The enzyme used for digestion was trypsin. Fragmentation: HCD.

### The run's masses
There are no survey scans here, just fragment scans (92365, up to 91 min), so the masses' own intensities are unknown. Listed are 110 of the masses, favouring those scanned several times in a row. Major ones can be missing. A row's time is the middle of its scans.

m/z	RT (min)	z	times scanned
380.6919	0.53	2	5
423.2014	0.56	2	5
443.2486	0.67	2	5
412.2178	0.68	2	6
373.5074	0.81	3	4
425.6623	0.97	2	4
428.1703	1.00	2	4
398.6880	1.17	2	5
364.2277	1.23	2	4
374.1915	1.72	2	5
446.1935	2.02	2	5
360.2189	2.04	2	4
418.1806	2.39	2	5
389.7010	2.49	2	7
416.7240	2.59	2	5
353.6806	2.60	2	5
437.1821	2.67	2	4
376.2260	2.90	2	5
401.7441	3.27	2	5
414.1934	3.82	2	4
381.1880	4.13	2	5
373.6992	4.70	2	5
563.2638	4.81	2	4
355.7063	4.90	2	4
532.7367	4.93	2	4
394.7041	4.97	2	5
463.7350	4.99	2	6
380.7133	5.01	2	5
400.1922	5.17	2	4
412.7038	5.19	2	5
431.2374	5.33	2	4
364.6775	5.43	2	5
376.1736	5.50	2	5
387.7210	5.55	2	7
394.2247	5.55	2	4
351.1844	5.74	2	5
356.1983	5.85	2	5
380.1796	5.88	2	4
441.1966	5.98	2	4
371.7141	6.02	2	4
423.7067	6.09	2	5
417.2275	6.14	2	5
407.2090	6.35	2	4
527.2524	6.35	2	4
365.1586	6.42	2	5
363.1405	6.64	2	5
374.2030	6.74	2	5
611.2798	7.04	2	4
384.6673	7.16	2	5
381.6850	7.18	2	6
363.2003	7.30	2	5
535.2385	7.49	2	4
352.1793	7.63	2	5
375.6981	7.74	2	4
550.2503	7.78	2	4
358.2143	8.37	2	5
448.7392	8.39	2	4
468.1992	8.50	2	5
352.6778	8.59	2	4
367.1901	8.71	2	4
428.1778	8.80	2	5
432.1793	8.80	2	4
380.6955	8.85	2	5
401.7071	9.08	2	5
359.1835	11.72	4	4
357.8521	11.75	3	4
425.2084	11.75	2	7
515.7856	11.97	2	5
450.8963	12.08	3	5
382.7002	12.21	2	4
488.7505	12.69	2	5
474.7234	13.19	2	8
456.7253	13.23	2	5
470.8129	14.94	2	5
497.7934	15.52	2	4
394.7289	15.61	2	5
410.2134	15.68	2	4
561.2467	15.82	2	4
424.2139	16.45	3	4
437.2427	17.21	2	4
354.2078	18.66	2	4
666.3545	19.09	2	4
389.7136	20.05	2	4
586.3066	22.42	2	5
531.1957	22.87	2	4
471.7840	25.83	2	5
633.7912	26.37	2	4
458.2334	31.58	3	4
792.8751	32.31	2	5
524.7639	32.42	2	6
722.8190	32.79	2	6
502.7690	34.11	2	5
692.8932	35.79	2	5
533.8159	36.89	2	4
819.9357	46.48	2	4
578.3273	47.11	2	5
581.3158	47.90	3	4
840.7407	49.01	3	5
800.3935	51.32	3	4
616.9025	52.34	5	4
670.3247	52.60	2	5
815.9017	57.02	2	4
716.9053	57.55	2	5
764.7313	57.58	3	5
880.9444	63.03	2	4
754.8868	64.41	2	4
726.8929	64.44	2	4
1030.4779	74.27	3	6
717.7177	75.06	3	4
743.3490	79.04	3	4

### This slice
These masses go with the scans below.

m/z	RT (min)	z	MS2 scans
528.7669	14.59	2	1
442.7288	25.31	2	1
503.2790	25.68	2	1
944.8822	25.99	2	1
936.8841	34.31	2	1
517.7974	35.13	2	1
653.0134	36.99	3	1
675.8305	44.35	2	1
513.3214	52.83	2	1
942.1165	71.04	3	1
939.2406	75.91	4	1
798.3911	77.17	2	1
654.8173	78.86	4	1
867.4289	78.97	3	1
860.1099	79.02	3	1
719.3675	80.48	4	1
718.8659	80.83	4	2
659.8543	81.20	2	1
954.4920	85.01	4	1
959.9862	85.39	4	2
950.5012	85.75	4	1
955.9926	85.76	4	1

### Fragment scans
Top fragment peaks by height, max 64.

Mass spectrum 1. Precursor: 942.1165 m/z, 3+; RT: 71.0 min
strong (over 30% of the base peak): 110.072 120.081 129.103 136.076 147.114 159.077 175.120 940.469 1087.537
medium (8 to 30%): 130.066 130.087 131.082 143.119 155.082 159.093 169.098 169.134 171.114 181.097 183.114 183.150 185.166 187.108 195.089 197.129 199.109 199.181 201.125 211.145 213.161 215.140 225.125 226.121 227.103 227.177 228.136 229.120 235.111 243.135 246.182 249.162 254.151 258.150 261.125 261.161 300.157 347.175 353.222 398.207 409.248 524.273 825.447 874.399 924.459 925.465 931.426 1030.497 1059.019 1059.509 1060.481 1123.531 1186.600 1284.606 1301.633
Explained peaks:
* 120.081 = Imm-F
* 129.103 = y(1)-H2O
* 130.087 = y(1)-NH3
* 131.082 = a(2)
* 136.076 = Imm-Y
* 147.114 = y(1)
* 155.082 = int(GP)
* 159.077 = b(2)
* 169.098 = int(VS-H2O)
* 187.108 = int(VS)
* 197.129 = int(TI-H2O)
* 201.125 = int(ID-CO)
* 215.140 = int(TI)
* 229.120 = int(ID)
* 235.111 = int(SF)
* 246.182 = y(2)
* 258.150 = b(3)
* 398.207 = int(PDGK)
* 409.248 = y(3)
* 524.273 = y(4)
* 825.447 = y(7)
* 924.459 = y(16)++
* 940.469 = y(8)
* 1030.497 = y(18)++
* 1059.019 = y(19)++
* 1087.537 = y(9)
* 1123.531 = y(20)++
* 1186.600 = y(10)
* 1284.606 = y(11)-NH3
* 1301.633 = y(11)
Interpretation: TGVSSFEGPDGKFDVDVFDSTIDYVK
Assignment confidence: 0.90

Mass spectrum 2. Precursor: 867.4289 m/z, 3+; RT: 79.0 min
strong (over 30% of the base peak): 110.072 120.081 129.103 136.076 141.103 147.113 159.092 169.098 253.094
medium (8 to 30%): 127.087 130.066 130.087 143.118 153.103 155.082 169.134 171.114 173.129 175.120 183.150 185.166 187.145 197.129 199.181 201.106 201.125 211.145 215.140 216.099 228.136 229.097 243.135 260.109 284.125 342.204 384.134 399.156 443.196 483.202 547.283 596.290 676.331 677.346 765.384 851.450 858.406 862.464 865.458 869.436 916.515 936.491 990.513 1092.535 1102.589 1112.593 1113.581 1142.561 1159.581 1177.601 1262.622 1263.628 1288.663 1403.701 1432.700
Explained peaks:
* 120.081 = Imm-F
* 129.103 = y(1)-H2O
* 130.066 = y(2)-NH3++
* 130.087 = y(1)-NH3
* 147.113 = y(1)
* 215.140 = a(2)
* 216.099 = int(SAG)
* 228.136 = int(GGL)
* 243.135 = b(2)
* 342.204 = b(3)
* 677.346 = y(7)
* 1092.535 = y(11)
* 1262.622 = b(13)
* 1263.628 = b(13) M+1
Interpretation: IEVLLGSDDGGLAFVPGNFSVSAGEK plus a sodium ion in place of a proton (+21.982 Da), site not determined
Assignment confidence: 0.40

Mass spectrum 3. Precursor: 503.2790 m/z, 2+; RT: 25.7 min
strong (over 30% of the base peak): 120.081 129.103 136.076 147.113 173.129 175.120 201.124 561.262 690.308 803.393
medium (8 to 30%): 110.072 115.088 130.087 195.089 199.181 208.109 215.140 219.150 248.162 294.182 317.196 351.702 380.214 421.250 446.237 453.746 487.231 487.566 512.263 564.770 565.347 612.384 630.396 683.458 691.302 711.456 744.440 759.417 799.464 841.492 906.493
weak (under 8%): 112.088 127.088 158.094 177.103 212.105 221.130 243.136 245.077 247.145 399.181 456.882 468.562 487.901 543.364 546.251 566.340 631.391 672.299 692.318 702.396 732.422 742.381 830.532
Explained peaks:
* 110.072 = Imm-H
* 120.081 = Imm-F
* 129.103 = y(1)-H2O
* 130.087 = y(1)-NH3
* 147.113 = y(1)
* 219.150 = a(2)
* 247.145 = b(2)
* 248.162 = y(2)
* 351.702 = y(6)++
* 380.214 = y(7)++
* 399.181 = int(FGHG)
* 453.746 = y(8)++
* 702.396 = y(6)
* 759.417 = y(7)
* 906.493 = y(8)
Interpretation: VFGHGFLTK
Assignment confidence: 0.98
Further peaks fit a co-eluting peptide: SLLEDEAAR (2+), giving y(1) 175.120, b(2) 201.124, y(3) 317.196, y(4) 446.237, y(5) 561.262, y(6) 690.308, y(7) 803.393

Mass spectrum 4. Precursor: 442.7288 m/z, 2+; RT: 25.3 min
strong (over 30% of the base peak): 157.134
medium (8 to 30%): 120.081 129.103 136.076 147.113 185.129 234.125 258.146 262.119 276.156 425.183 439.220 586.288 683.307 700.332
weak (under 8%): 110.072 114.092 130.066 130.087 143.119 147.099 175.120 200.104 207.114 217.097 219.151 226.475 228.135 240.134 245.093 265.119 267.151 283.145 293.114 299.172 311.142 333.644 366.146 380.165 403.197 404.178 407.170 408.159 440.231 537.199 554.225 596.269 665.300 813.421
Explained peaks:
* 120.081 = Imm-F
* 129.103 = y(1)-H2O
* 130.087 = y(1)-NH3
* 136.076 = Imm-Y
* 147.113 = y(1)
* 157.134 = a(2)
* 185.129 = b(2)
* 228.135 = int(IN)
* 234.125 = int(NF-CO)
* 258.146 = y(2)-H2O
* 262.119 = int(NF)
* 265.119 = int(YE-CO)
* 276.156 = y(2)
* 283.145 = int(FY-CO)
* 293.114 = int(YE)
* 299.172 = b(3)
* 311.142 = int(FY)
* 425.183 = int(NFY)
* 439.220 = y(3)
* 554.225 = int(NFYE)
* 586.288 = y(4)
* 683.307 = y(5)-NH3
* 700.332 = y(5)
* 813.421 = y(6)
Interpretation: AINFYEK
Assignment confidence: 0.95

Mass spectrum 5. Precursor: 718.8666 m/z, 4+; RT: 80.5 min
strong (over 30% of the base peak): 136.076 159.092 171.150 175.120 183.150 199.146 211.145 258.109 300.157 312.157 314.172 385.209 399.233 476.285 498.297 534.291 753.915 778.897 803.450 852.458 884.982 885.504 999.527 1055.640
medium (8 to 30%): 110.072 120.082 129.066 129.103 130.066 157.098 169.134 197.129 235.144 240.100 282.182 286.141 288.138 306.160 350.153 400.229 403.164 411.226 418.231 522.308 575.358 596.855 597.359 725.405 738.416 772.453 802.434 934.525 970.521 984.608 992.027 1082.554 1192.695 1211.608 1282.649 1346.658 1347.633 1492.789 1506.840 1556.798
Explained peaks:
* 110.072 = Imm-H
* 136.076 = Imm-Y
* 159.092 = Imm-W
* 175.120 = y(1)
* 240.100 = b(2)-H2O
* 258.109 = b(2)
* 312.157 = int(PVD)
* 403.164 = b(3)-H2O
* 411.226 = int(PVDV)
* 522.308 = y(4)
* 596.855 = y(10)++
* 725.405 = y(13)++
* 753.915 = y(14)++
* 772.453 = y(6)
* 803.450 = y(15)++
* 884.982 = y(16)++
* 934.525 = y(17)++
* 984.608 = y(8)
* 992.027 = y(18)++
* 1055.640 = y(9)
* 1192.695 = y(10)
Interpretation: EQYWSPVDVYVGGAEHAVLHLLYAR
Assignment confidence: 0.99
Further peaks fit a co-eluting peptide: VVDALVPLAEM[Oxidation]FNYVSTLR (3+), giving b(2) 199.146, b(3) 314.172, b(4) 385.209, y(4) 476.285, b(5) 498.297, y(5) 575.358, b(6) 597.359, y(6) 738.416, y(7) 852.458, y(8) 999.527

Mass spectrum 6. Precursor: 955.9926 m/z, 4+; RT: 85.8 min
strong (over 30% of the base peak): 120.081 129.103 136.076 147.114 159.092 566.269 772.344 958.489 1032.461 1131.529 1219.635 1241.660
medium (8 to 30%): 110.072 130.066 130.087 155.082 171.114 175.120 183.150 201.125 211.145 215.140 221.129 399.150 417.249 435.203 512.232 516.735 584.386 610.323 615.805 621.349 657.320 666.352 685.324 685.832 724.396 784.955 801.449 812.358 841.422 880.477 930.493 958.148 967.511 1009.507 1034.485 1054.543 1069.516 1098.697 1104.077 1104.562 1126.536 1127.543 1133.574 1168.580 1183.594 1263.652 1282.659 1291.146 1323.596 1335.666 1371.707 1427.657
Explained peaks:
* 129.103 = y(1)-H2O
* 130.087 = y(1)-NH3
* 136.076 = Imm-Y
* 147.114 = y(1)
* 159.092 = Imm-W
* 417.249 = y(4)
* 435.203 = b(8)++
* 516.735 = b(9)++
* 566.269 = b(10)++
* 615.805 = b(11)++
* 621.349 = y(12)++
* 657.320 = b(6)
* 685.832 = b(13)-H2O++
* 772.344 = b(7)
* 801.449 = y(8)
* 930.493 = y(9)
* 1032.461 = b(9)
* 1104.077 = y(20)++
* 1131.529 = b(10)
Interpretation: RPASNMDPYVVTGLLAETTILWEPTLEAEALAAQK plus a sodium ion in place of a proton (+21.982 Da), site not determined
Assignment confidence: 0.40

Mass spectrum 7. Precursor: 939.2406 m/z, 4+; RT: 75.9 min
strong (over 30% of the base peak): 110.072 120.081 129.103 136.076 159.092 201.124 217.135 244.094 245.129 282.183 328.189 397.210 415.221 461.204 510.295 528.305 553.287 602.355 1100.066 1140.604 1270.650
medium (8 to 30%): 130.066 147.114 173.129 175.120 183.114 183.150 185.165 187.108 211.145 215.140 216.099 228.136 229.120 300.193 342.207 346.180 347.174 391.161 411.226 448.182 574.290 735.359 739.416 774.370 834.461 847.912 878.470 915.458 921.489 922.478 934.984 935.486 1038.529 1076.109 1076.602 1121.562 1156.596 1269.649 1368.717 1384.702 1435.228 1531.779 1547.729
Explained peaks:
* 110.072 = Imm-H
* 120.081 = Imm-F
* 129.103 = y(1)-H2O
* 136.076 = Imm-Y
* 147.114 = y(1)
* 173.129 = a(2)
* 183.114 = b(2)-H2O
* 183.150 = int(IP-CO)
* 187.108 = int(SV)
* 201.124 = b(2)
* 211.145 = int(IP)
* 217.135 = int(PF-CO)
* 228.136 = int(IN)
* 229.120 = int(LD)
* 245.129 = int(PF)
* 282.183 = b(3)-H2O
* 300.193 = b(3)
* 328.189 = int(VLD)
* 346.180 = int(PFT)
* 415.221 = int(SVLD)
* 461.204 = int(PFTD)
* 510.295 = b(5)-H2O
* 528.305 = b(5)
* 574.290 = int(PFTDI)
* 602.355 = y(6)
* 739.416 = y(7)
* 934.984 = y(18)++
* 935.486 = y(18)++ M+1
* 1038.529 = y(30)+++
* 1100.066 = y(22)++
* 1140.604 = y(12)
* 1156.596 = y(23)++
* 1269.649 = y(13)
* 1270.650 = y(25)++
* 1368.717 = y(14)
* 1384.702 = y(27)++
* 1435.228 = y(28)++
* 1531.779 = y(15)
Interpretation: ISVLDIPFTDINNISSGVHSLYVEGSSAVHPSSLAK
Assignment confidence: 0.90

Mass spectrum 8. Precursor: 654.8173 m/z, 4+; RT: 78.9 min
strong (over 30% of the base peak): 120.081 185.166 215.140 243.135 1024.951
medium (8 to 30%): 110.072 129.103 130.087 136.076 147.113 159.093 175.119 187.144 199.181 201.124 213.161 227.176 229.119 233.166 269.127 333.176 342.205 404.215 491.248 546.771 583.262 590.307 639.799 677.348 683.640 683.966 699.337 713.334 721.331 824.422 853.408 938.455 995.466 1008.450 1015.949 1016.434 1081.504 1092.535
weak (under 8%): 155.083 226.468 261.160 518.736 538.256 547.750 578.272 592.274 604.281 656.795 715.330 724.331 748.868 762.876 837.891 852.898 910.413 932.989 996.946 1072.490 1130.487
Explained peaks: none made
Interpretation: unassigned

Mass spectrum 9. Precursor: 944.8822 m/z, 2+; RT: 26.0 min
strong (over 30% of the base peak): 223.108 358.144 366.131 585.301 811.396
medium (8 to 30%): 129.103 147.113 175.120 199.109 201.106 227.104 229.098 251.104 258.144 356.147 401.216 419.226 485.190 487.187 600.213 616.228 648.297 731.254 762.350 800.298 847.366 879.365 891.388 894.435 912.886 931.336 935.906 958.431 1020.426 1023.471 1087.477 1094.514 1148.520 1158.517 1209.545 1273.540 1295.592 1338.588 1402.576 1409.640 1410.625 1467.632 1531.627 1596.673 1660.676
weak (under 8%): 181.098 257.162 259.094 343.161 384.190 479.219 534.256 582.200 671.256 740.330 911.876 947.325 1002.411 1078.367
Explained peaks:
* 175.120 = y(1)
* 199.109 = int(PE-CO)
* 201.106 = a(2)
* 227.104 = int(PE)
* 229.098 = b(2)
* 259.094 = int(EE)
* 356.147 = int(PEE)
* 358.144 = b(3)
* 384.190 = y(3)-NH3
* 401.216 = y(3)
* 485.190 = int(PEEE)
* 487.187 = b(4)
* 585.301 = y(5)
* 600.213 = int(PEEED)
* 616.228 = b(5)
* 671.256 = int(PEEEDA)
* 731.254 = b(6)
* 811.396 = y(7)
* 847.366 = y(15)-CH4SO++
* 879.365 = y(15)++
* 894.435 = y(8)-CH4SO
* 912.886 = p-CH4SO++
* 931.336 = b(8)
* 958.431 = y(8)
* 1023.471 = y(9)-CH4SO
* 1078.367 = b(9)
* 1087.477 = y(9)
* 1094.514 = y(10)-CH4SO
* 1158.517 = y(10)
* 1209.545 = y(11)-CH4SO
* 1273.540 = y(11)
* 1338.588 = y(12)-CH4SO
* 1402.576 = y(12)
* 1467.632 = y(13)-CH4SO
* 1531.627 = y(13)
* 1596.673 = y(14)-CH4SO
* 1660.676 = y(14)
Interpretation: MPEEEDAEM[Oxidation]PEPSPER
Assignment confidence: 0.99
Further peaks fit a co-eluting peptide: SYDLNFKEENNDGSQK (2+), giving y(1) 147.113, b(2) 251.104, b(3) 366.131, y(4) 419.226, y(5) 534.256, y(6) 648.297, b(6) 740.330, y(8) 891.388, y(9) 1020.426, y(10) 1148.520, y(11) 1295.592, y(12) 1409.640

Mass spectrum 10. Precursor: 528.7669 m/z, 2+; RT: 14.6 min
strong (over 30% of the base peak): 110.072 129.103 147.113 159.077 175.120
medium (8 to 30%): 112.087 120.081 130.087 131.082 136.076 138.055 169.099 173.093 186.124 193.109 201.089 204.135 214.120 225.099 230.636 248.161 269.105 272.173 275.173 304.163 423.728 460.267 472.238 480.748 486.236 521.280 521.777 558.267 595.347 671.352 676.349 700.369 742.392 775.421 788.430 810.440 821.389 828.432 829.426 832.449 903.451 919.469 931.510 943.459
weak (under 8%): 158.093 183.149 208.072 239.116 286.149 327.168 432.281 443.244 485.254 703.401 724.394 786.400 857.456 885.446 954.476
Explained peaks:
* 110.072 = Imm-H
* 129.103 = y(1)-H2O
* 130.087 = y(1)-NH3
* 147.113 = y(1)
* 186.124 = y(2)-H2O
* 204.135 = y(2)
* 225.099 = b(2)
* 703.401 = y(6)
* 832.449 = y(7)
* 919.469 = y(8)
Interpretation: HSEIKEEGK
Assignment confidence: 0.85

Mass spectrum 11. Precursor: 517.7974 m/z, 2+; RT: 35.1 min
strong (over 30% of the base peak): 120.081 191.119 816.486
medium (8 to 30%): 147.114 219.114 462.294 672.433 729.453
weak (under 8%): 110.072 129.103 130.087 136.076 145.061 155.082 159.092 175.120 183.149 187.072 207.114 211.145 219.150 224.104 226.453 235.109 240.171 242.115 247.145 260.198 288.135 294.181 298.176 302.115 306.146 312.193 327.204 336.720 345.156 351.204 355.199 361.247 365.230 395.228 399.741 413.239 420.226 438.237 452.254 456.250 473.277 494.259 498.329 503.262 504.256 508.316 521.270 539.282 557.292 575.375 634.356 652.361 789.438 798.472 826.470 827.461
Explained peaks:
* 120.081 = Imm-F
* 129.103 = y(1)-H2O
* 130.087 = y(1)-NH3
* 145.061 = int(SG)
* 147.114 = y(1)
* 155.082 = int(GP)
* 183.149 = int(PI-CO)
* 191.119 = a(2)
* 207.114 = int(FS-CO)
* 211.145 = int(PI)
* 219.114 = b(2)
* 224.104 = int(SGP-H2O)
* 235.109 = int(FS)
* 242.115 = int(SGP)
* 260.198 = y(2)
* 288.135 = b(3)-H2O
* 294.181 = int(PIT-H2O)
* 306.146 = b(3)
* 312.193 = int(PIT)
* 336.720 = y(6)++
* 345.156 = b(4)-H2O
* 355.199 = int(SGPI)
* 361.247 = y(3)
* 365.230 = y(7)++
* 399.741 = y(8)-H2O++
* 413.239 = int(PITT)
* 462.294 = y(4)
* 473.277 = y(9)-H2O++
* 575.375 = y(5)
* 672.433 = y(6)
* 729.453 = y(7)
* 798.472 = y(8)-H2O
* 816.486 = y(8)
Interpretation: AFSGPITTLK
Assignment confidence: 0.99

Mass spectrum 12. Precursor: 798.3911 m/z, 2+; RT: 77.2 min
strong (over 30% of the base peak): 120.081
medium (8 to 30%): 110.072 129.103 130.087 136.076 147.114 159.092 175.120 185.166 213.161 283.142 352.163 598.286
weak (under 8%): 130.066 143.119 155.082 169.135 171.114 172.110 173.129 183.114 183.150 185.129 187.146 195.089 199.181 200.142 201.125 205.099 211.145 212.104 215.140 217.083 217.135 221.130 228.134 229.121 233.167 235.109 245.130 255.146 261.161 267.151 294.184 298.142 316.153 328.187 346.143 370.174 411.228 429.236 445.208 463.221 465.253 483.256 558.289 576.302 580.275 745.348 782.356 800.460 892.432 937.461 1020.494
Explained peaks: none made
Interpretation: no peptide assigned

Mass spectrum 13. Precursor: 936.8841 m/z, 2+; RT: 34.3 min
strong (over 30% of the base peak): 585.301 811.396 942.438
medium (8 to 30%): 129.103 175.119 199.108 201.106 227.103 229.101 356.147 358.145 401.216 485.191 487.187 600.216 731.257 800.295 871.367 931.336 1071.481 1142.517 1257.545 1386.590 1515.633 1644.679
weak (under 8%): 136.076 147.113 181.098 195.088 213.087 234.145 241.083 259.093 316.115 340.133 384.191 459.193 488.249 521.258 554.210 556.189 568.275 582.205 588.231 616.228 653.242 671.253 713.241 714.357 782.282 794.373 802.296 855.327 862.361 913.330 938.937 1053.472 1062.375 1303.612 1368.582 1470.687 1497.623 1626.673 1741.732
Compared with scan 9, this peptide measures about 16.00 Da lighter. The peaks in common include scan 9's b(4), b(5), b(6), b(8), y(1), y(3), y(5) and y(7). Shifted by that mass: that scan's b(9) to 1062.375, y(8) to 942.438, y(9) to 1071.481, y(10) to 1142.517, y(11) to 1257.545.
Explained peaks:
* 175.119 = y(1)
* 199.108 = int(PE-CO)
* 201.106 = a(2)
* 227.103 = int(PE)
* 229.101 = b(2)
* 241.083 = int(EE-H2O)
* 259.093 = int(EE)
* 316.115 = int(EDA)
* 340.133 = b(3)-H2O
* 356.147 = int(PEE)
* 358.145 = b(3)
* 384.191 = y(3)-NH3
* 401.216 = y(3)
* 459.193 = a(4)
* 485.191 = int(PEEE)
* 487.187 = b(4)
* 488.249 = y(4)
* 568.275 = y(5)-NH3
* 585.301 = y(5)
* 600.216 = int(PEEED)
* 616.228 = b(5)
* 671.253 = int(PEEEDA)
* 713.241 = b(6)-H2O
* 731.257 = b(6)
* 794.373 = y(7)-NH3
* 802.296 = b(7)
* 811.396 = y(7)
* 862.361 = y(15)-H2O++
* 871.367 = y(15)++
* 913.330 = b(8)-H2O
* 931.336 = b(8)
* 942.438 = y(8)
* 1053.472 = y(9)-H2O
* 1062.375 = b(9)
* 1071.481 = y(9)
* 1142.517 = y(10)
* 1257.545 = y(11)
* 1368.582 = y(12)-H2O
* 1386.590 = y(12)
* 1497.623 = y(13)-H2O
* 1515.633 = y(13)
* 1626.673 = y(14)-H2O
* 1644.679 = y(14)
* 1741.732 = y(15)
Interpretation: MPEEEDAEMPEPSPER
Assignment confidence: 0.99

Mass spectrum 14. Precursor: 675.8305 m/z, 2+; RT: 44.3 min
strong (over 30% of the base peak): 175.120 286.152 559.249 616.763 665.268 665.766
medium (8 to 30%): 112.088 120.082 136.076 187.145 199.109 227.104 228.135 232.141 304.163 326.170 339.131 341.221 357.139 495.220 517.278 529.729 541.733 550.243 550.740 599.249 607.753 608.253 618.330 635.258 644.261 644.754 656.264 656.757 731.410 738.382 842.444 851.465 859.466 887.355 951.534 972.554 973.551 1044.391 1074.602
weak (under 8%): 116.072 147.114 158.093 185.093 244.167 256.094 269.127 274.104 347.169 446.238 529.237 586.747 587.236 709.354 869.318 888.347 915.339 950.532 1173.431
Explained peaks:
* 112.088 = Imm-R-NH3
* 158.093 = y(1)-NH3
* 175.120 = y(1)
* 232.141 = y(2)
* 347.169 = y(3)
* 446.238 = y(4)
* 517.278 = y(5)
* 618.330 = y(6)
* 731.410 = y(7)
* 842.444 = y(8)-NH3
* 859.466 = y(8)
* 972.554 = y(9)
* 973.551 = y(9) M+1
Interpretation: DGGM[Oxidation]LQLTAVDGR via the M+2 peak
Assignment confidence: 0.99

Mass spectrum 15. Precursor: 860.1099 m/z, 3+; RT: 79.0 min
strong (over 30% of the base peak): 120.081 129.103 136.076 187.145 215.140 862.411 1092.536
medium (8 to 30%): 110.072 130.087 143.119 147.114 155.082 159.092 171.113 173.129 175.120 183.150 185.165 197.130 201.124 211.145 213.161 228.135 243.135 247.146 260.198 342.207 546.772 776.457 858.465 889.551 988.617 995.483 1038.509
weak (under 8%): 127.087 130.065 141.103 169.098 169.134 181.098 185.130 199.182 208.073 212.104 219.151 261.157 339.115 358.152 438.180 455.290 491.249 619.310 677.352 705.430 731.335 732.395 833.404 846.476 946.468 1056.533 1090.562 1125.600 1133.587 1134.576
Explained peaks:
* 120.081 = Imm-F
* 129.103 = y(1)-H2O
* 130.087 = y(1)-NH3
* 147.114 = y(1)
* 215.140 = a(2)
* 228.135 = int(GGL)
* 243.135 = b(2)
* 342.207 = b(3)
* 455.290 = b(4)
* 491.249 = y(5)
* 546.772 = y(11)++
* 677.352 = y(7)
* 995.483 = y(10)
* 1038.509 = b(11)-H2O
* 1056.533 = b(11)
* 1092.536 = y(11)
Interpretation: IEVLLGSDDGGLAFVPGNFSVSAGEK
Assignment confidence: 0.90

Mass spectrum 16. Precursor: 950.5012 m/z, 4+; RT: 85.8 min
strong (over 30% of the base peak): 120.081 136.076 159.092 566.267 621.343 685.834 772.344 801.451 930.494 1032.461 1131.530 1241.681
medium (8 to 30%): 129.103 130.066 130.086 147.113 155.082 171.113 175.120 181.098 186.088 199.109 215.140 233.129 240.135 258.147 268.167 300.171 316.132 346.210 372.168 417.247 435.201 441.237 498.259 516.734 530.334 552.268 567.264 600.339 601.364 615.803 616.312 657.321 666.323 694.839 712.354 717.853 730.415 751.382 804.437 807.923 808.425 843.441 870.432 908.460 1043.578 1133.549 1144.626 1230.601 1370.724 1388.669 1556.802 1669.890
Explained peaks:
* 129.103 = y(1)-H2O
* 130.086 = y(1)-NH3
* 136.076 = Imm-Y
* 147.113 = y(1)
* 159.092 = Imm-W
* 171.113 = int(GL)
* 181.098 = int(PT-H2O)
* 199.109 = int(PT)
* 215.140 = int(TI)
* 258.147 = y(2)-NH3
* 300.171 = int(LW)
* 316.132 = int(WE)
* 346.210 = y(3)
* 417.247 = y(4)
* 435.201 = b(8)++
* 441.237 = int(EPTL)
* 516.734 = b(9)++
* 530.334 = y(5)
* 566.267 = b(10)++
* 601.364 = y(6)
* 615.803 = b(11)++
* 621.343 = y(12)++
* 657.321 = b(6)
* 666.323 = b(12)++
* 685.834 = b(13)-H2O++
* 694.839 = b(13)++
* 730.415 = y(7)
* 751.382 = b(14)++
* 772.344 = b(7)
* 801.451 = y(8)
* 807.923 = b(15)++
* 808.425 = b(15)++ M+1
* 843.441 = b(16)++
* 930.494 = y(9)
* 1032.461 = b(9)
* 1043.578 = y(10)
* 1131.530 = b(10)
* 1144.626 = y(11)
* 1230.601 = b(11)
* 1241.681 = y(12)
* 1370.724 = y(13)
* 1388.669 = b(13)
* 1556.802 = y(14)
* 1669.890 = y(15)
Interpretation: RPASNMDPYVVTGLLAETTILWEPTLEAEALAAQK
Assignment confidence: 0.90

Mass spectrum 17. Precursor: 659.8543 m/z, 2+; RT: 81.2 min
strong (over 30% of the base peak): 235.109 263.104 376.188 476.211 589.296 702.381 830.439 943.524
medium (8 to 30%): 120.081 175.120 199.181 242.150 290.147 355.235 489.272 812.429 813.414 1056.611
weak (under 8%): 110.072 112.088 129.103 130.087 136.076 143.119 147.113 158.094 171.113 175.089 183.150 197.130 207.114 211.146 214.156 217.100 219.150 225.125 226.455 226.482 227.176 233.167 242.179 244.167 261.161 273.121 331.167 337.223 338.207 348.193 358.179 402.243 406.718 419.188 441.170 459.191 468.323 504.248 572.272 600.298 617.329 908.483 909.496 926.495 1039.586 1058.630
Explained peaks:
* 112.088 = Imm-R-NH3
* 120.081 = Imm-F
* 143.119 = int(LG-CO)
* 158.094 = y(1)-NH3
* 171.113 = int(LG)
* 175.120 = y(1)
* 199.181 = int(LL-CO)
* 214.156 = int(LQ-CO)
* 227.176 = int(LL)
* 233.167 = int(FL-CO)
* 235.109 = a(2)
* 242.150 = int(LQ)
* 261.161 = int(FL)
* 263.104 = b(2)
* 273.121 = y(2)-NH3
* 290.147 = y(2)
* 348.193 = a(3)
* 355.235 = int(LLQ)
* 358.179 = b(3)-H2O
* 376.188 = b(3)
* 406.718 = y(7)-H2O++
* 419.188 = y(3)
* 468.323 = int(LLQI)
* 476.211 = y(4)
* 489.272 = b(4)
* 572.272 = y(5)-NH3
* 589.296 = y(5)
* 617.329 = b(5)
* 702.381 = y(6)
* 812.429 = y(7)-H2O
* 813.414 = y(7)-NH3
* 830.439 = y(7)
* 926.495 = y(8)-NH3
* 943.524 = y(8)
* 1039.586 = y(9)-NH3
* 1056.611 = y(9)
Interpretation: DFLLQILGEDR
Assignment confidence: 0.99

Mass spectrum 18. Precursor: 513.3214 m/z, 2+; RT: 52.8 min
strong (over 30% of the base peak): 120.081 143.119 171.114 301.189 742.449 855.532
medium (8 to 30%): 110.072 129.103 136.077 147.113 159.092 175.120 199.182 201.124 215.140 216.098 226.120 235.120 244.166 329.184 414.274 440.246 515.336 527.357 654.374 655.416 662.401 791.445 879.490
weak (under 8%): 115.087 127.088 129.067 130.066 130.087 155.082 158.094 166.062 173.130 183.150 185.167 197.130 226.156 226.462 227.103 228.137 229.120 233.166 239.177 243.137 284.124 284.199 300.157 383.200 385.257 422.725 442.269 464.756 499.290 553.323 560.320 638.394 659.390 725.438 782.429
Explained peaks:
* 127.088 = int(GP-CO)
* 129.103 = y(1)-H2O
* 130.087 = y(1)-NH3
* 143.119 = a(2)
* 147.113 = y(1)
* 155.082 = int(GP)
* 171.114 = b(2)
* 173.130 = int(IS-CO)
* 201.124 = int(IS)
* 216.098 = int(SQ)
* 226.156 = y(2)-H2O
* 244.166 = y(2)
* 284.199 = b(3)
* 301.189 = y(3)
* 329.184 = int(ISQ)
* 414.274 = y(4)
* 442.269 = int(LISQ)
* 499.290 = b(5)
* 527.357 = y(5)
* 638.394 = y(6)-NH3
* 655.416 = y(6)
* 742.449 = y(7)
* 855.532 = y(8)
Interpretation: GLISQLLGPK
Assignment confidence: 0.99

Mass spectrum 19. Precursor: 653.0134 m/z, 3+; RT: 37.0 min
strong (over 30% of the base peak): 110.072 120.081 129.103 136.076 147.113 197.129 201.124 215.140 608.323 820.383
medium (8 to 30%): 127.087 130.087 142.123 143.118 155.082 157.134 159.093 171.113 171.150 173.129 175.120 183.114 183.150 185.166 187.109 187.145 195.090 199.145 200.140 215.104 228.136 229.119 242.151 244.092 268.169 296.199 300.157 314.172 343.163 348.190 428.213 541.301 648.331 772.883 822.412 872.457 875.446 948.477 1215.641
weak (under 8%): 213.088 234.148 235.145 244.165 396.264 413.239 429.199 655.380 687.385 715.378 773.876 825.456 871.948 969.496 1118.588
Explained peaks:
* 129.103 = y(1)-H2O
* 130.087 = y(1)-NH3
* 147.113 = y(1)
* 187.145 = a(2)
* 197.129 = b(2)-H2O
* 215.140 = b(2)
* 234.148 = y(2)
* 268.169 = int(PGL)
* 296.199 = b(3)-H2O
* 314.172 = int(VVD)
* 348.190 = y(4)
* 396.264 = int(PGLK)
* 413.239 = int(VVDV)
* 429.199 = int(VDVD)
* 608.323 = y(13)++
* 648.331 = y(7)
* 715.378 = y(15)++
* 772.883 = y(16)++
* 820.383 = y(9)
* 822.412 = y(17)++
* 871.948 = y(18)++
* 948.477 = y(10)
* 1118.588 = y(12)
* 1215.641 = y(13)
Interpretation: LTVVDVDPGLKGDTAQGGSK
Assignment confidence: 0.99

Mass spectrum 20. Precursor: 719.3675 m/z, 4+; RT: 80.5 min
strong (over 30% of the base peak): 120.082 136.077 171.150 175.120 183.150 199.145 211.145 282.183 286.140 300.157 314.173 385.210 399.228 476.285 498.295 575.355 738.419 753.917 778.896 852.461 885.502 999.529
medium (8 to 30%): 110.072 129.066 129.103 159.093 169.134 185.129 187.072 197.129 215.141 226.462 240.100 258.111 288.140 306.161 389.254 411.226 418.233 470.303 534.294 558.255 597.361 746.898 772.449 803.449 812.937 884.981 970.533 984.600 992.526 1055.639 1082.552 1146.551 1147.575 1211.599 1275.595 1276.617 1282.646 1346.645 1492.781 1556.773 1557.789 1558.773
Explained peaks:
* 110.072 = Imm-H
* 136.077 = Imm-Y
* 159.093 = Imm-W
* 175.120 = y(1)
* 240.100 = b(2)-H2O
* 258.111 = b(2)
* 753.917 = y(14)++
* 772.449 = y(6)
* 803.449 = y(15)++
* 884.981 = y(16)++
* 984.600 = y(8)
* 1055.639 = y(9)
Interpretation: EQYWSPVDVYVGGAEHAVLHLLYAR via the M+2 peak
Assignment confidence: 0.90

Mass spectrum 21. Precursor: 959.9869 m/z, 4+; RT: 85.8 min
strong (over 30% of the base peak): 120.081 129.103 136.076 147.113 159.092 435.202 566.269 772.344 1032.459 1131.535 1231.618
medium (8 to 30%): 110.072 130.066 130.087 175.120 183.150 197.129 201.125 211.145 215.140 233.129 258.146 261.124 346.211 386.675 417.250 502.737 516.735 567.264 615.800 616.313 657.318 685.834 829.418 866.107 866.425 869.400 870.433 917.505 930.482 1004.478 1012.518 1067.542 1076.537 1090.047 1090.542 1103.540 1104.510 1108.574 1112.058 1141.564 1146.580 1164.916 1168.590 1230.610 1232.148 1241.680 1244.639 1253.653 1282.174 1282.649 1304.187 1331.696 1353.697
Explained peaks:
* 129.103 = y(1)-H2O
* 130.087 = y(1)-NH3
* 136.076 = Imm-Y
* 147.113 = y(1)
* 159.092 = Imm-W
* 197.129 = int(TI-H2O)
* 201.125 = int(VT)
* 215.140 = int(TI)
* 233.129 = int(PY-CO)
* 258.146 = y(2)-NH3
* 261.124 = int(PY)
* 346.211 = y(3)
* 386.675 = b(7)++
* 417.250 = y(4)
* 435.202 = b(8)++
* 516.735 = b(9)++
* 566.269 = b(10)++
* 615.800 = b(11)++
* 657.318 = b(6)
* 685.834 = b(13)-H2O++
* 772.344 = b(7)
* 869.400 = b(8)
* 1032.459 = b(9)
* 1067.542 = y(19)-H2O++
* 1076.537 = y(19)++
* 1103.540 = y(20)-NH3++
* 1112.058 = y(20)++
* 1131.535 = b(10)
* 1168.590 = y(21)++
* 1230.610 = b(11)
* 1241.680 = y(12)
* 1244.639 = y(23)-H2O++
* 1253.653 = y(23)++
* 1304.187 = y(24)++
* 1353.697 = y(25)++
Interpretation: RPASNMDPYVVTGLLAETTILWEPTLEAEALAAQK with a potassium ion in place of a proton (+37.956 Da) (unlocalised)
Assignment confidence: 0.40

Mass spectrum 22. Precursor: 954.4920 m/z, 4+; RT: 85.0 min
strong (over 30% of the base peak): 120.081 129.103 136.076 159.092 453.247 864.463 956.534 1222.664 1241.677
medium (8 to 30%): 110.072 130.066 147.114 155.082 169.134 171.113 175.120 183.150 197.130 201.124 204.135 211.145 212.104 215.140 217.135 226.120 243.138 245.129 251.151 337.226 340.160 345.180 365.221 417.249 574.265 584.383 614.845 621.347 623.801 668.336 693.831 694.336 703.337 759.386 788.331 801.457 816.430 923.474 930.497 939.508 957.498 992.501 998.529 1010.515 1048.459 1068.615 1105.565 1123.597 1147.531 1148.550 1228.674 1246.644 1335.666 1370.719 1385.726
Relative to scan 16, the neutral mass is about 15.96 Da heavier. The peaks in common include that scan's y(1), y(4), y(8), y(9), y(12), y(12)++ and y(13).
Explained peaks:
* 129.103 = y(1)-H2O
* 136.076 = Imm-Y
* 147.114 = y(1)
* 159.092 = Imm-W
* 417.249 = y(4)
* 574.265 = b(10)++
* 621.347 = y(12)++
* 623.801 = b(11)++
* 693.831 = b(13)-H2O++
* 694.336 = b(13)-NH3++
* 759.386 = b(14)++
* 788.331 = b(7)
* 801.457 = y(8)
* 930.497 = y(9)
* 957.498 = b(18)-H2O++
* 1048.459 = b(9)
* 1147.531 = b(10)
* 1241.677 = y(12)
* 1370.719 = y(13)
Interpretation: RPASNM[Oxidation]DPYVVTGLLAETTILWEPTLEAEALAAQK
Assignment confidence: 0.90

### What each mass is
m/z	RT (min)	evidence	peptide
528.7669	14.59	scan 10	HSEIKEEGK
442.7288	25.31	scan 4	AINFYEK
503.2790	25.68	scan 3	VFGHGFLTK
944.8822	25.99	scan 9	MPEEEDAEM[Oxidation]PEPSPER
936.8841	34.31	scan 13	MPEEEDAEMPEPSPER
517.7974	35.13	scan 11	AFSGPITTLK
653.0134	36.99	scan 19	LTVVDVDPGLKGDTAQGGSK
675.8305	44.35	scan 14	DGGM[Oxidation]LQLTAVDGR via the M+2 peak
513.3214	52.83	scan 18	GLISQLLGPK
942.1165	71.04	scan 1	TGVSSFEGPDGKFDVDVFDSTIDYVK
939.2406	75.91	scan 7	ISVLDIPFTDINNISSGVHSLYVEGSSAVHPSSLAK
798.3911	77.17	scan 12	unlabelled
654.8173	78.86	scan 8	unlabelled
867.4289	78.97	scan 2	IEVLLGSDDGGLAFVPGNFSVSAGEK, carrying a sodium ion in place of a proton (+21.982 Da) at an undetermined site (only a guess)
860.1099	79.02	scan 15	IEVLLGSDDGGLAFVPGNFSVSAGEK
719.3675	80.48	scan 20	EQYWSPVDVYVGGAEHAVLHLLYAR via the M+2 peak
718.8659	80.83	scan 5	EQYWSPVDVYVGGAEHAVLHLLYAR
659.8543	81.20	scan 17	DFLLQILGEDR
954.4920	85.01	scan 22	RPASNM[Oxidation]DPYVVTGLLAETTILWEPTLEAEALAAQK
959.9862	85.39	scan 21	RPASNMDPYVVTGLLAETTILWEPTLEAEALAAQK, carrying a potassium ion in place of a proton (+37.956 Da) at an undetermined site (only a guess)
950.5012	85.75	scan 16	RPASNMDPYVVTGLLAETTILWEPTLEAEALAAQK
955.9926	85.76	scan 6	RPASNMDPYVVTGLLAETTILWEPTLEAEALAAQK, carrying a sodium ion in place of a proton (+21.982 Da) at an undetermined site (only a guess)